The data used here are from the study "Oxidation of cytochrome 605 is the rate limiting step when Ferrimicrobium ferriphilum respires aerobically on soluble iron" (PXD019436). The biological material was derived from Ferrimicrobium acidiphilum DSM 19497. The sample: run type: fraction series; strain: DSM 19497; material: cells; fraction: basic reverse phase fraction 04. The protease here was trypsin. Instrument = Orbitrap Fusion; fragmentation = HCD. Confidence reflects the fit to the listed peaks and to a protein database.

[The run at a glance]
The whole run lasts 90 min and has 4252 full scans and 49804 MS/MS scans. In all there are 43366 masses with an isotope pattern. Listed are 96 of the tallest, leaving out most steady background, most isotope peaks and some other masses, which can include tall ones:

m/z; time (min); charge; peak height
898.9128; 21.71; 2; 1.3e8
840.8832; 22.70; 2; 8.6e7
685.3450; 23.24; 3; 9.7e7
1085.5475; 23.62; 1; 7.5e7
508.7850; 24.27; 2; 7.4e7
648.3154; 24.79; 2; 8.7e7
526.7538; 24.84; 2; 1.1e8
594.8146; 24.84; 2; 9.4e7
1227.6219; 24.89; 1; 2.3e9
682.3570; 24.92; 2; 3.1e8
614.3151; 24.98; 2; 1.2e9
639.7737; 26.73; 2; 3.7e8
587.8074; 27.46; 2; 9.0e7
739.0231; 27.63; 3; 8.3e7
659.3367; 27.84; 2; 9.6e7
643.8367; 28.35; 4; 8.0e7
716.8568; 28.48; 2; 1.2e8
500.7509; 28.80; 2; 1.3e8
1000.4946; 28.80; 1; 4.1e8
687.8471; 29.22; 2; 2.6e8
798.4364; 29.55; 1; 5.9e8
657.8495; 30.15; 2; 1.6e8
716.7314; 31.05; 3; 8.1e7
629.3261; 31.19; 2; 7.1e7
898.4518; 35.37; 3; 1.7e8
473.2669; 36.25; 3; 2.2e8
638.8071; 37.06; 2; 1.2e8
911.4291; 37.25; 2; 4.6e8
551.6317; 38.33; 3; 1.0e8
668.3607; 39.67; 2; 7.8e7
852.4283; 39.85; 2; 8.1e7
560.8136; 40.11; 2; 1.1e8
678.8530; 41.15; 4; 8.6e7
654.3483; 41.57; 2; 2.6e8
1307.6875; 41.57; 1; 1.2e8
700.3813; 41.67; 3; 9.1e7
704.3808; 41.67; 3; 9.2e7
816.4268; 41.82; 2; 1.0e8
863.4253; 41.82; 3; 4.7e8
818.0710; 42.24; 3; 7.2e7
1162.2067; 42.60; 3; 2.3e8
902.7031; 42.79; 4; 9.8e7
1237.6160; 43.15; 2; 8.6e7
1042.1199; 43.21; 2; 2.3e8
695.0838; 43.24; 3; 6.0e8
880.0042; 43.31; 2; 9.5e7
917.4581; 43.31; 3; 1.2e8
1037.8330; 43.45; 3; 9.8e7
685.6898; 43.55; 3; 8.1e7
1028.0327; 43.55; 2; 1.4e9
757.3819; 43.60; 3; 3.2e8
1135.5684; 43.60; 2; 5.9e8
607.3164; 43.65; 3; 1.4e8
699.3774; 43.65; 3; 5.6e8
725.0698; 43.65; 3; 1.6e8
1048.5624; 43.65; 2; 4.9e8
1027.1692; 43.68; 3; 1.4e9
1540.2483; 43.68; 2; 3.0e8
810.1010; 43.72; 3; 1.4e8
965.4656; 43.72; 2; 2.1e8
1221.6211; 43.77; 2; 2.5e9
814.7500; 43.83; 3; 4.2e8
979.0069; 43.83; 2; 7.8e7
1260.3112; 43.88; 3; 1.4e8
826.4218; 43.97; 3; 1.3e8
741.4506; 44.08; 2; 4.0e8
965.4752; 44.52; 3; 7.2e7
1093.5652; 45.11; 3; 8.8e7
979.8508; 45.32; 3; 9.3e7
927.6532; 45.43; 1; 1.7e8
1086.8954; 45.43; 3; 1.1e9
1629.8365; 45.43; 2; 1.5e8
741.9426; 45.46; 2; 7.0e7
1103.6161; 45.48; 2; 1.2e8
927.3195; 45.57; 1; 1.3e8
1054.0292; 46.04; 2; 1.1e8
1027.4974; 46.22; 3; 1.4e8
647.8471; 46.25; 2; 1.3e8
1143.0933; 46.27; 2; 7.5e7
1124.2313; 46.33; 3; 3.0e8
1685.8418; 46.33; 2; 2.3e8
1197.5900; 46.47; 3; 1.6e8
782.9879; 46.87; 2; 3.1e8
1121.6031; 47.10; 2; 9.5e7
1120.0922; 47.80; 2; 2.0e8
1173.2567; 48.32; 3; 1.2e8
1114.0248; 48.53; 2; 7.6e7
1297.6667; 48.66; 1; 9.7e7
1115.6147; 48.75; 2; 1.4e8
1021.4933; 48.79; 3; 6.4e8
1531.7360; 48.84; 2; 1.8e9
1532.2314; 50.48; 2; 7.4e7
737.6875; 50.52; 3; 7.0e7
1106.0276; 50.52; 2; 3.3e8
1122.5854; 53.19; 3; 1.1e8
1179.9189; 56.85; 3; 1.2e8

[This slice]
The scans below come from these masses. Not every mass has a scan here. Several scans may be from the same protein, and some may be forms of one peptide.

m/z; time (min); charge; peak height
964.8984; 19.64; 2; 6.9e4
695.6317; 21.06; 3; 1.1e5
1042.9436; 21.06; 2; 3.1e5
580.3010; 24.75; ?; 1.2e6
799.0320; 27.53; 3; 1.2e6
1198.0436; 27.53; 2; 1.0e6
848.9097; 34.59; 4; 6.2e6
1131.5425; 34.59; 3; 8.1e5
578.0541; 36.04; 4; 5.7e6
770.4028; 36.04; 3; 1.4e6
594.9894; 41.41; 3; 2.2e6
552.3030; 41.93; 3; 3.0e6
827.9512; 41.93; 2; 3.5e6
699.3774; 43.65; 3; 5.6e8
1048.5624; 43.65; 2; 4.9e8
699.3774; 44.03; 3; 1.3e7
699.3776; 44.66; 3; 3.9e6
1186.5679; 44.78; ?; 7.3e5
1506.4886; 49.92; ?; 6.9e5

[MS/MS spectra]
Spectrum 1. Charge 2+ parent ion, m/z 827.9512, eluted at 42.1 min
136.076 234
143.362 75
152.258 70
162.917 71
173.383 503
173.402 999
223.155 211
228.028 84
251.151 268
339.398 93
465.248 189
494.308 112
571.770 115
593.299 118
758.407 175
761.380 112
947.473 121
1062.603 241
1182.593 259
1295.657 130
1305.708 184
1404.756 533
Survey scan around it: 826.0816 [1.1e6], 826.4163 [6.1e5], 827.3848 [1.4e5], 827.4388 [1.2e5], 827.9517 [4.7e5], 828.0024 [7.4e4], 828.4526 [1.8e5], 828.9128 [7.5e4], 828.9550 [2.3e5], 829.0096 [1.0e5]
Peptide: HLVDQPAWITSFLK - 90%
From: Periplasmic oligopeptide-binding protein (oppA, A0A0D8FXN5)
Peak assignments: 223.155 [a2], 251.151 [b2], 465.248 [b4], 593.299 [b5], 761.380 [b7], 947.473 [b8], 1062.603 [y9], 1305.708 [y11], 1404.756 [y12]

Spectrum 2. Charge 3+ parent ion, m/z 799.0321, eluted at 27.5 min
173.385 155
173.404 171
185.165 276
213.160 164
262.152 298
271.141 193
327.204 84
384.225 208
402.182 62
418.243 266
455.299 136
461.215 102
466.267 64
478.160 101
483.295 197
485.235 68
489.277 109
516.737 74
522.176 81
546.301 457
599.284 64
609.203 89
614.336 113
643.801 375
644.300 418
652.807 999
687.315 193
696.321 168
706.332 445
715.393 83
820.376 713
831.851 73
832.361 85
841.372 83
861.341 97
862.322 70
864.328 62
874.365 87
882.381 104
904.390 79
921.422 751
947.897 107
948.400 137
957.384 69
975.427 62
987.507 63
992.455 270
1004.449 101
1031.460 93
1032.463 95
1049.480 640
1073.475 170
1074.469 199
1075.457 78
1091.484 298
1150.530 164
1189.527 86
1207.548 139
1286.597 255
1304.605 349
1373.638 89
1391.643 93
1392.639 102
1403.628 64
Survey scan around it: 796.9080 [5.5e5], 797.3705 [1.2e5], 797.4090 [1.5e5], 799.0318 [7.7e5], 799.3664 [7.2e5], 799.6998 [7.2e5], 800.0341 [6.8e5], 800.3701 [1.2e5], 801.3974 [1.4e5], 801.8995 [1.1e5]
Peptide: LVNGVMTC[Carbamidomethyl]ESPGTGATNC[Carbamidomethyl]GAGVSR - 99%
From: Periplasmic oligopeptide-binding protein (oppA, A0A0D8FXN5)
Peak assignments: 185.165 [a2], 213.160 [b2], 262.152 [y2], 271.141 [internal VNG], 327.204 [b3], 384.225 [b4], 402.182 [y8-17^2], 418.243 [y4], 455.299 [a5], 461.215 [y9^2], 466.267 [b5-17], 478.160 [internal TC[Carbamidomethyl]ES], 483.295 [b5], 485.235 [internal PGTGAT], 489.277 [y5], 516.737 [y11-17^2], 546.301 [y6], 614.336 [b6], 643.801 [y14-18^2], 644.300 [y14-17^2], 652.807 [y14^2], 687.315 [y15-18^2], 696.321 [y15^2], 706.332 [y7], 820.376 [y8], 831.851 [y17-18^2], 882.381 [y18-18^2], 904.390 [y9-17], 921.422 [y9], 947.897 [y19-18^2], 948.400 [y19-17^2], 975.427 [y10-17], 992.455 [y10], 1004.449 [b9], 1031.460 [y11-18], 1032.463 [y11-17], 1049.480 [y11], 1073.475 [b10-18], 1074.469 [b10-17], 1091.484 [b10], 1150.530 [y12], 1207.548 [y13], 1286.597 [y14-18], 1304.605 [y14], 1373.638 [y15-18], 1391.643 [y15], 1392.639 [y15 13C], 1403.628 [b14]

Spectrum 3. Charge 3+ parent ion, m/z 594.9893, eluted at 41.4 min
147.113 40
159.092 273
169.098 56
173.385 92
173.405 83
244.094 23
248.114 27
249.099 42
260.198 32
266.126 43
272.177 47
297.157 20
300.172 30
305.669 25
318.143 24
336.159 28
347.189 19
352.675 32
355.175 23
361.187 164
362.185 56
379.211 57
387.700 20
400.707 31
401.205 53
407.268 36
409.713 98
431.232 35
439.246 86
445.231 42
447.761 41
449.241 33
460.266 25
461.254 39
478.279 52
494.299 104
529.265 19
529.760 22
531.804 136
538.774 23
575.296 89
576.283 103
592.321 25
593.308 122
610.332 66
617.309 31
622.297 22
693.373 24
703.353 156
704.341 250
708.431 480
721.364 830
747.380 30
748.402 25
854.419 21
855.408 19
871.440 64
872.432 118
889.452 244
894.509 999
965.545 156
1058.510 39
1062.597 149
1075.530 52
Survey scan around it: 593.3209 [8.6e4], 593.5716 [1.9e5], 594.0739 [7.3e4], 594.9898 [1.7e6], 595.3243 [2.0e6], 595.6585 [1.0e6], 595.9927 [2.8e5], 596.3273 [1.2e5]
Compared with scan 1, this peptide measures about 128.06 Da heavier. The peaks in common include scan 1's y9. Shifted by that mass: scan 1's b2 to 379.211 (b3 here), b4 to 593.308 (b5 here), b5 to 721.364 (b6 here), b7 to 889.452 (b8 here), b8 to 1075.530 (b9 here).
Peptide: QHLVDQPAWITSFLK - 99%
From: Periplasmic oligopeptide-binding protein (oppA, A0A0D8FXN5)
Peak assignments: 147.113 [y1], 159.092 [W immonium], 169.098 [internal PA], 244.094 [internal DQ], 248.114 [b2-18], 249.099 [b2-17], 260.198 [y2], 266.126 [b2], 272.177 [internal WI-28], 297.157 [b5^2], 300.172 [internal WI], 336.159 [internal TSF], 352.675 [b6-17^2], 355.175 [internal PAW], 361.187 [b6^2], 362.185 [b3-17], 379.211 [b3], 400.707 [b7-18^2], 401.205 [b7-17^2], 407.268 [y3], 409.713 [b7^2], 439.246 [y7-17^2], 445.231 [b8^2], 447.761 [y7^2], 449.241 [internal ITSF], 460.266 [b4-18], 461.254 [b4-17], 478.279 [b4], 494.299 [y4], 529.265 [b9-18^2], 529.760 [b9-17^2], 531.804 [y9^2], 575.296 [b5-18], 576.283 [b5-17], 593.308 [b5], 693.373 [a6], 703.353 [b6-18], 704.341 [b6-17], 708.431 [y6], 721.364 [b6], 871.440 [b8-18], 872.432 [b8-17], 889.452 [b8], 894.509 [y7], 965.545 [y8], 1058.510 [b9-17], 1062.597 [y9], 1075.530 [b9]

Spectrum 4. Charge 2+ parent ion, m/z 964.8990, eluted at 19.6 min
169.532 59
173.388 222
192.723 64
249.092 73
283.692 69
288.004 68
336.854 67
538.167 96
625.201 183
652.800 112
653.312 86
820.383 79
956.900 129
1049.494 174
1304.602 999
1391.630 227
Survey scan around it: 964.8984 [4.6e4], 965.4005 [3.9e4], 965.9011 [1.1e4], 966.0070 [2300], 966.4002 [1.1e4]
Relative to scan 2, this peptide measures about 466.29 Da lighter. Shared peaks include that scan's y8, y11, y14, y14^2 and y15. Shifted by that mass: scan 2's b9 to 538.167 (b4 here), b10 to 625.201 (b5 here).
Peptide: M[Oxidation]TC[Carbamidomethyl]ESPGTGATNC[Carbamidomethyl]GAGVSR - 90%
From: Periplasmic oligopeptide-binding protein (oppA, A0A0D8FXN5)
Peak assignments: 249.092 [b2], 538.167 [b4], 625.201 [b5], 652.800 [y14^2], 820.383 [y8], 1049.494 [y11], 1304.602 [y14], 1391.630 [y15]

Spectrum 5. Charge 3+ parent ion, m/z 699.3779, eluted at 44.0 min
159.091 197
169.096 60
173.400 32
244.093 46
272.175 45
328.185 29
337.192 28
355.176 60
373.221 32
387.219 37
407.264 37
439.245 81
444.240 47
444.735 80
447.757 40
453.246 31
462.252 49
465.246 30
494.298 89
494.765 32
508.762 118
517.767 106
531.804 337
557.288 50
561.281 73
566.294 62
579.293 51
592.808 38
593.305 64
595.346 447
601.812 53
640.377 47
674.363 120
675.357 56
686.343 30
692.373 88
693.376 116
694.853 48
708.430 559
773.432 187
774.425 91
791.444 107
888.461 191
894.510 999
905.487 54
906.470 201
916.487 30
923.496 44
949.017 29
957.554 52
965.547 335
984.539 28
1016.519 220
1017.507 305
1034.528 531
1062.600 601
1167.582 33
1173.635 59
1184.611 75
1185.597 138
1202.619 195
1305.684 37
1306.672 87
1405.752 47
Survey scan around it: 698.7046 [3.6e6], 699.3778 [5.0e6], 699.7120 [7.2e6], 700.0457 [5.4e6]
Relative to scan 3, this peptide measures about 313.17 Da heavier. The peaks in common include scan 3's y3, y4, y6, y7, y7^2, y8, y9 and y9^2. Shifted by that mass: scan 3's b2 to 579.293 (b5 here), b3 to 692.373 (b6 here), b4 to 791.444 (b7 here), b5 to 906.470 (b8 here), b6 to 1034.528 (b9 here).
Peptide: QALQ[Deamidated]HLVDQPAWITSFLK - 95%
From: Periplasmic oligopeptide-binding protein (oppA, A0A0D8FXN5)
Peak assignments: 159.091 [W immonium], 169.096 [internal PA], 244.093 [internal DQ], 328.185 [internal LVD], 355.176 [internal PAW], 387.219 [b7-18^2], 407.264 [y3], 439.245 [y7-17^2], 444.735 [b8-18^2], 447.757 [y7^2], 465.246 [internal HLVD], 494.298 [y4], 508.762 [b9-18^2], 517.767 [b9^2], 531.804 [y9^2], 557.288 [b10-18^2], 561.281 [b5-18], 566.294 [b10^2], 579.293 [b5], 592.808 [b11-18^2], 593.305 [b11-17^2], 595.346 [y5], 601.812 [b11^2], 674.363 [b6-18], 686.343 [b12-17^2], 692.373 [b6], 693.376 [precursor-18^3], 694.853 [b12^2], 708.430 [y6], 773.432 [b7-18], 791.444 [b7], 888.461 [b8-18], 894.510 [y7], 906.470 [b8], 949.017 [y16^2], 965.547 [y8], 984.539 [y17^2], 1016.519 [b9-18], 1017.507 [b9-17], 1034.528 [b9], 1062.600 [y9], 1173.635 [y10-17], 1184.611 [b11-18], 1185.597 [b11-17], 1202.619 [b11], 1305.684 [y11]

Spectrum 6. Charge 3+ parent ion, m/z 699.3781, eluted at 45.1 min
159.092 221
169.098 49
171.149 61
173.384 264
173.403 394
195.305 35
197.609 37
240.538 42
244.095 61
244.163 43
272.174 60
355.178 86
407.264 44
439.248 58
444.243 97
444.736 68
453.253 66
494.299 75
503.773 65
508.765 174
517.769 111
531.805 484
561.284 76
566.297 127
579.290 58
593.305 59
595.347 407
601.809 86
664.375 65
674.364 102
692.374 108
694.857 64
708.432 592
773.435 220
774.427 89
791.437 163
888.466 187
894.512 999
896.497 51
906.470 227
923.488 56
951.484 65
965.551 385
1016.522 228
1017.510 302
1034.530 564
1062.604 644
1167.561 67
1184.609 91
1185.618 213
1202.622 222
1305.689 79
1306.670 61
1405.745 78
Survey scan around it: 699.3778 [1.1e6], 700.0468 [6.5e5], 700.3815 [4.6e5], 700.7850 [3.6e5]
The same precursor as scan 5. The peaks in common include scan 5's y4, y5, y6, y7, y8, y9, y9^2 and y11.
Peptide: QALQ[Deamidated]HLVDQPAWITSFLK - 75% / Q[Deamidated]ALQHLVDQPAWITSFLK - 20%
Localization is not certain.
From: Periplasmic oligopeptide-binding protein (oppA, A0A0D8FXN5)
Peak assignments for the first candidate: 159.092 [W immonium], 169.098 [internal PA], 244.095 [internal DQ], 355.178 [internal PAW], 407.264 [y3], 439.248 [y7-17^2], 444.736 [b8-18^2], 494.299 [y4], 508.765 [b9-18^2], 517.769 [b9^2], 531.805 [y9^2], 561.284 [b5-18], 566.297 [b10^2], 579.290 [b5], 593.305 [b11-17^2], 595.347 [y5], 601.809 [b11^2], 674.364 [b6-18], 692.374 [b6], 694.857 [b12^2], 708.432 [y6], 773.435 [b7-18], 791.437 [b7], 888.466 [b8-18], 894.512 [y7], 906.470 [b8], 965.551 [y8], 1016.522 [b9-18], 1017.510 [b9-17], 1034.530 [b9], 1062.604 [y9], 1184.609 [b11-18], 1202.622 [b11], 1305.689 [y11]

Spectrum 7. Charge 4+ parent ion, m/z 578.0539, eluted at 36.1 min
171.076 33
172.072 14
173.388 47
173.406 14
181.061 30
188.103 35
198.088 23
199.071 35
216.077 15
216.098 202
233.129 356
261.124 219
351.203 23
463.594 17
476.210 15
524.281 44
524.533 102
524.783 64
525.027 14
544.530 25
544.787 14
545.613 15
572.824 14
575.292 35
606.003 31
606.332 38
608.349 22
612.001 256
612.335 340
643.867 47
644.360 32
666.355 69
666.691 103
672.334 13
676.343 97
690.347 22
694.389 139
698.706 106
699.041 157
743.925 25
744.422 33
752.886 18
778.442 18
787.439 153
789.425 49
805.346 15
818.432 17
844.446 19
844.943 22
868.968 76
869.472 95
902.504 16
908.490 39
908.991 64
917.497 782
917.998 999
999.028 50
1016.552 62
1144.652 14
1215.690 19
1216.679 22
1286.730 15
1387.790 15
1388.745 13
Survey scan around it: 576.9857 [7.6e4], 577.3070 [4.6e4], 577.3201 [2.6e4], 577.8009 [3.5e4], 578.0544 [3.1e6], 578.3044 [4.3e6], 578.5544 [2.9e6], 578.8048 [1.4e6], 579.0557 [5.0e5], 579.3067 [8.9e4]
Peptide: TNPYPYSVTAAKNLLTSHGFK - 99%
From: Periplasmic oligopeptide-binding protein (oppA, A0A0D8FXN5)
Peak assignments: 188.103 [a2], 198.088 [b2-18], 199.071 [b2-17], 216.098 [b2], 233.129 [internal PY-28], 261.124 [internal PY], 351.203 [y3], 476.210 [b4], 524.281 [y19^4], 524.533 [y19^4 13C], 524.783 [y19^4 13C2], 572.824 [y10^2], 575.292 [y5], 608.349 [y11^2], 612.001 [y17^3], 612.335 [y17^3 13C], 643.867 [y12^2], 666.355 [y18^3], 666.691 [y18^3 13C], 676.343 [y6], 694.389 [y13^2], 698.706 [y19^3], 699.041 [y19^3 13C], 743.925 [y14^2], 744.422 [y14^2 13C], 778.442 [y15-18^2], 787.439 [y15^2], 789.425 [y7], 805.346 [b7-18], 868.968 [y16^2], 869.472 [y16^2 13C], 902.504 [y8], 908.490 [y17-18^2], 908.991 [y17-17^2], 917.497 [y17^2], 917.998 [y17^2 13C], 999.028 [y18^2], 1016.552 [y9], 1144.652 [y10], 1215.690 [y11], 1286.730 [y12], 1387.790 [y13]

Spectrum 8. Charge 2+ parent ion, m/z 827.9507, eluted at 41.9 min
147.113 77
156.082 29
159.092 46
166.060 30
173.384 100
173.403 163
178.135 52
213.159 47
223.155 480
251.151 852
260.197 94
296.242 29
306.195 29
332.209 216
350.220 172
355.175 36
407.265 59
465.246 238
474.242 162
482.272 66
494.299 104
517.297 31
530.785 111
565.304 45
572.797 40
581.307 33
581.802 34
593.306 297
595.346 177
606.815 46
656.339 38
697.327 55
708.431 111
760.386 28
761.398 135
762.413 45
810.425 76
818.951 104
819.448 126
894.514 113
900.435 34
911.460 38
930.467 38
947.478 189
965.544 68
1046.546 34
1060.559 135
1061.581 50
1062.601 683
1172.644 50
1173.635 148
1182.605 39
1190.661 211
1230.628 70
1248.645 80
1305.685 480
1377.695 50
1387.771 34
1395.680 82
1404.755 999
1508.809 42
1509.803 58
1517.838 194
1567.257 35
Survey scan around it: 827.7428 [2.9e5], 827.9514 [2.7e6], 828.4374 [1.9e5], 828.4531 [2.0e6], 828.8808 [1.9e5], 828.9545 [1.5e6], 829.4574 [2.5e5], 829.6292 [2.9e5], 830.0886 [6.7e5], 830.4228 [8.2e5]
The same precursor as scan 1 and at about the same time. Recurring here: scan 1's b2, b4, b5, b8, y9, y11 and y12.
Peptide: HLVDQPAWITSFLK - 99%
From: Periplasmic oligopeptide-binding protein (oppA, A0A0D8FXN5)
Peak assignments: 147.113 [y1], 159.092 [W immonium], 213.159 [internal LV], 223.155 [a2], 251.151 [b2], 260.197 [y2], 332.209 [b3-18], 350.220 [b3], 355.175 [internal PAW], 407.265 [y3], 465.246 [b4], 474.242 [b8^2], 494.299 [y4], 530.785 [b9^2], 572.797 [b10-17^2], 581.307 [b10^2], 593.306 [b5], 595.346 [y5], 656.339 [internal PAWITS], 708.431 [y6], 761.398 [b7], 818.951 [precursor-18^2], 819.448 [precursor-17^2], 894.514 [y7], 947.478 [b8], 965.544 [y8], 1060.559 [b9], 1062.601 [y9], 1172.644 [y10-18], 1173.635 [y10-17], 1190.661 [y10], 1230.628 [b11-18], 1248.645 [b11], 1305.685 [y11], 1377.695 [b12-18], 1404.755 [y12], 1517.838 [y13]

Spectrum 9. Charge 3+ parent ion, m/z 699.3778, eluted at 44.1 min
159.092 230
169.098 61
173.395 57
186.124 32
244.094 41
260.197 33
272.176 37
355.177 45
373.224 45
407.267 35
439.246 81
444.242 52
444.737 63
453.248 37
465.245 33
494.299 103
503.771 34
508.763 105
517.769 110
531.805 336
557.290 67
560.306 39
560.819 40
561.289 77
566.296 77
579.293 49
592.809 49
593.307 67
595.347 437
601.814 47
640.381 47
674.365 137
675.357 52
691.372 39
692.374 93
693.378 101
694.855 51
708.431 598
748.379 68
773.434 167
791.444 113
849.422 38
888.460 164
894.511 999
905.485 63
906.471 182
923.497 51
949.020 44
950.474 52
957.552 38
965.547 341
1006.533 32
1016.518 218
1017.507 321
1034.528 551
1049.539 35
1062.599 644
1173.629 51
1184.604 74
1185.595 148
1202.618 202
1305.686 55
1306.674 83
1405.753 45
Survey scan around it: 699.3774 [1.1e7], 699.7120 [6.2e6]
Same precursor as scan 5 and at about the same time. Shared peaks include scan 5's y5, y6, y7, y8, y9, y9^2, y11 and y16^2.
Peptide: QALQ[Deamidated]HLVDQPAWITSFLK - 95%
From: Periplasmic oligopeptide-binding protein (oppA, A0A0D8FXN5)
Peak assignments: 159.092 [W immonium], 169.098 [internal PA], 244.094 [internal DQ], 260.197 [y2], 355.177 [internal PAW], 407.267 [y3], 439.246 [y7-17^2], 444.737 [b8-18^2], 465.245 [internal HLVD], 494.299 [y4], 508.763 [b9-18^2], 517.769 [b9^2], 531.805 [y9^2], 557.290 [b10-18^2], 566.296 [b10^2], 579.293 [b5], 592.809 [b11-18^2], 593.307 [b11-18^2 13C], 595.347 [y5], 601.814 [b11^2], 674.365 [b6-18], 692.374 [b6], 693.378 [precursor-18^3], 694.855 [b12^2], 708.431 [y6], 773.434 [b7-18], 791.444 [b7], 888.460 [b8-18], 894.511 [y7], 906.471 [b8], 949.020 [y16^2], 965.547 [y8], 1006.533 [a9], 1016.518 [b9-18], 1017.507 [b9-17], 1034.528 [b9], 1062.599 [y9], 1173.629 [y10-17], 1184.604 [b11-18], 1185.595 [b11-17], 1202.618 [b11], 1305.686 [y11]

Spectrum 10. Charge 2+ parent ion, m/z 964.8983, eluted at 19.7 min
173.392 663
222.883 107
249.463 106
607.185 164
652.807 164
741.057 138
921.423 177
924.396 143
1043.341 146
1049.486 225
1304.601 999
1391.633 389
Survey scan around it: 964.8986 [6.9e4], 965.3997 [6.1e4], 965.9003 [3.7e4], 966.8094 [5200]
The same precursor as scan 4 and at about the same time. Recurring here: that scan's y11, y14, y14^2 and y15.
Peptide: M[Oxidation]TC[Carbamidomethyl]ESPGTGATNC[Carbamidomethyl]GAGVSR - 60%
From: Periplasmic oligopeptide-binding protein (oppA, A0A0D8FXN5), if the peptide is right
Peak assignments: 607.185 [b5-18], 652.807 [y14^2], 921.423 [y9], 1049.486 [y11], 1304.601 [y14], 1391.633 [y15]

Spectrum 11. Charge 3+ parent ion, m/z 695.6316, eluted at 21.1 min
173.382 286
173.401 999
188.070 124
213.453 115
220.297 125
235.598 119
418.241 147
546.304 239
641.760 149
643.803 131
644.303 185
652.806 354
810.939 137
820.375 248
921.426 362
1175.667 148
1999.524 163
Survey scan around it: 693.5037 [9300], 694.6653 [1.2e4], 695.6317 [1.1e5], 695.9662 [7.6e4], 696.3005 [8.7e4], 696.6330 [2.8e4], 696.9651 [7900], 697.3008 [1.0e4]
Against scan 2, the neutral mass is about 310.20 Da lighter. Recurring here: that scan's y4, y6, y8, y9 and y14^2.
Peptide: GVM[Oxidation]TC[Carbamidomethyl]ESPGTGATNC[Carbamidomethyl]GAGVSR - 90%
From: Periplasmic oligopeptide-binding protein (oppA, A0A0D8FXN5)
Peak assignments: 418.241 [y4], 546.304 [y6], 643.803 [y14-18^2], 644.303 [y14-18^2 13C], 652.806 [y14^2], 820.375 [y8], 921.426 [y9]

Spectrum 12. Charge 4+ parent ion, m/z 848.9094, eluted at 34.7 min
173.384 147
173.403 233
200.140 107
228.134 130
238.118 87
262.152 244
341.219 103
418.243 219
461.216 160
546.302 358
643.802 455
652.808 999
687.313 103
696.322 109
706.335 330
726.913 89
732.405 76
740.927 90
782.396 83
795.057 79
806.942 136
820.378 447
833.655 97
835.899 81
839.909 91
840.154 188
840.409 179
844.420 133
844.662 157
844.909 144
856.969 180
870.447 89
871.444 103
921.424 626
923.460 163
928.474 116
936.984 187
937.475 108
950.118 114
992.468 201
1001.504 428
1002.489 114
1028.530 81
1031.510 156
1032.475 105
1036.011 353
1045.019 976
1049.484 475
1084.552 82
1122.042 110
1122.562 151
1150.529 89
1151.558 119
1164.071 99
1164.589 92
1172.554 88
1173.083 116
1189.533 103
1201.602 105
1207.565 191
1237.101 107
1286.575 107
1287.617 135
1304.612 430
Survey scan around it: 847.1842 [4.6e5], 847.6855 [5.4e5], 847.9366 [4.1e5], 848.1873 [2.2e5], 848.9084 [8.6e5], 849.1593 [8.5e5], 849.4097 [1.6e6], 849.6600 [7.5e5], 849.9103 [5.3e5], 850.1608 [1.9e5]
Relative to scan 2, the neutral mass is about 997.53 Da heavier. Recurring here: that scan's y9^2, y10, y11, y12, y13, y14, y14^2 and y15^2.
Peptide: NLLTSHGFKLVNGVMTC[Carbamidomethyl]ESPGTGATNC[Carbamidomethyl]GAGVSR - 99%
From: Periplasmic oligopeptide-binding protein (oppA, A0A0D8FXN5)
Peak assignments: 200.140 [a2], 228.134 [b2], 262.152 [y2], 341.219 [b3], 418.243 [y4], 461.216 [y9^2], 546.302 [y6], 643.802 [y14-18^2], 652.808 [y14^2], 687.313 [y15-18^2], 696.322 [y15^2], 706.335 [y7], 732.405 [b14-17^2], 740.927 [b14^2], 820.378 [y8], 844.420 [precursor-18^4], 844.662 [precursor-17^4], 844.909 [precursor-17^4 13C], 856.969 [b16^2], 870.447 [b8], 921.424 [y9], 928.474 [b17-17^2], 936.984 [b17^2], 992.468 [y10], 1001.504 [b18^2], 1036.011 [b19-18^2], 1045.019 [b19^2], 1049.484 [y11], 1084.552 [b20-18^2], 1122.042 [b21^2], 1150.529 [y12], 1164.071 [b22-17^2], 1189.533 [y13-18], 1207.565 [y13], 1286.575 [y14-18], 1304.612 [y14]

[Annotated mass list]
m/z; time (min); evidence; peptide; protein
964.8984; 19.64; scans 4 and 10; M[Oxidation]TC[Carbamidomethyl]ESPGTGATNC[Carbamidomethyl]GAGVSR; oppA
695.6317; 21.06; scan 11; GVM[Oxidation]TC[Carbamidomethyl]ESPGTGATNC[Carbamidomethyl]GAGVSR; oppA
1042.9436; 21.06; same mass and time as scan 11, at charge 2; GVM[Oxidation]TC[Carbamidomethyl]ESPGTGATNC[Carbamidomethyl]GAGVSR; oppA
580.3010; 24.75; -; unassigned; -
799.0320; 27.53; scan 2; LVNGVMTC[Carbamidomethyl]ESPGTGATNC[Carbamidomethyl]GAGVSR; oppA
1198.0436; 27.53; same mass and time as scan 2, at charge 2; LVNGVMTC[Carbamidomethyl]ESPGTGATNC[Carbamidomethyl]GAGVSR; oppA
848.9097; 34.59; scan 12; NLLTSHGFKLVNGVMTC[Carbamidomethyl]ESPGTGATNC[Carbamidomethyl]GAGVSR; oppA
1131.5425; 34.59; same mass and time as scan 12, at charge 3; NLLTSHGFKLVNGVMTC[Carbamidomethyl]ESPGTGATNC[Carbamidomethyl]GAGVSR; oppA
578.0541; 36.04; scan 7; TNPYPYSVTAAKNLLTSHGFK; oppA
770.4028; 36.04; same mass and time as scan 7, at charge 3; TNPYPYSVTAAKNLLTSHGFK; oppA
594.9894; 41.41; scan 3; QHLVDQPAWITSFLK; oppA
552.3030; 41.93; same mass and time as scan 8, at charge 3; HLVDQPAWITSFLK; oppA
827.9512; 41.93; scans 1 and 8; HLVDQPAWITSFLK; oppA
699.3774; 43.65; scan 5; QALQ[Deamidated]HLVDQPAWITSFLK; oppA
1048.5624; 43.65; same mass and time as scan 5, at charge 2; QALQ[Deamidated]HLVDQPAWITSFLK; oppA
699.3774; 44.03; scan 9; QALQ[Deamidated]HLVDQPAWITSFLK; oppA
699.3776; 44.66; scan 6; QALQ[Deamidated]HLVDQPAWITSFLK (site uncertain); oppA
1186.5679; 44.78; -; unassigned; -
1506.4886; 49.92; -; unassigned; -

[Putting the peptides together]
- Scans 1, 2, 3, 4, 5, 6, 7, 8, 9, 11 and 12: 8 peptides of Periplasmic oligopeptide-binding protein (oppA, A0A0D8FXN5). These scans cover residues 373-390 and 415-459 of its 626 residues. Scan 10 may belong here too.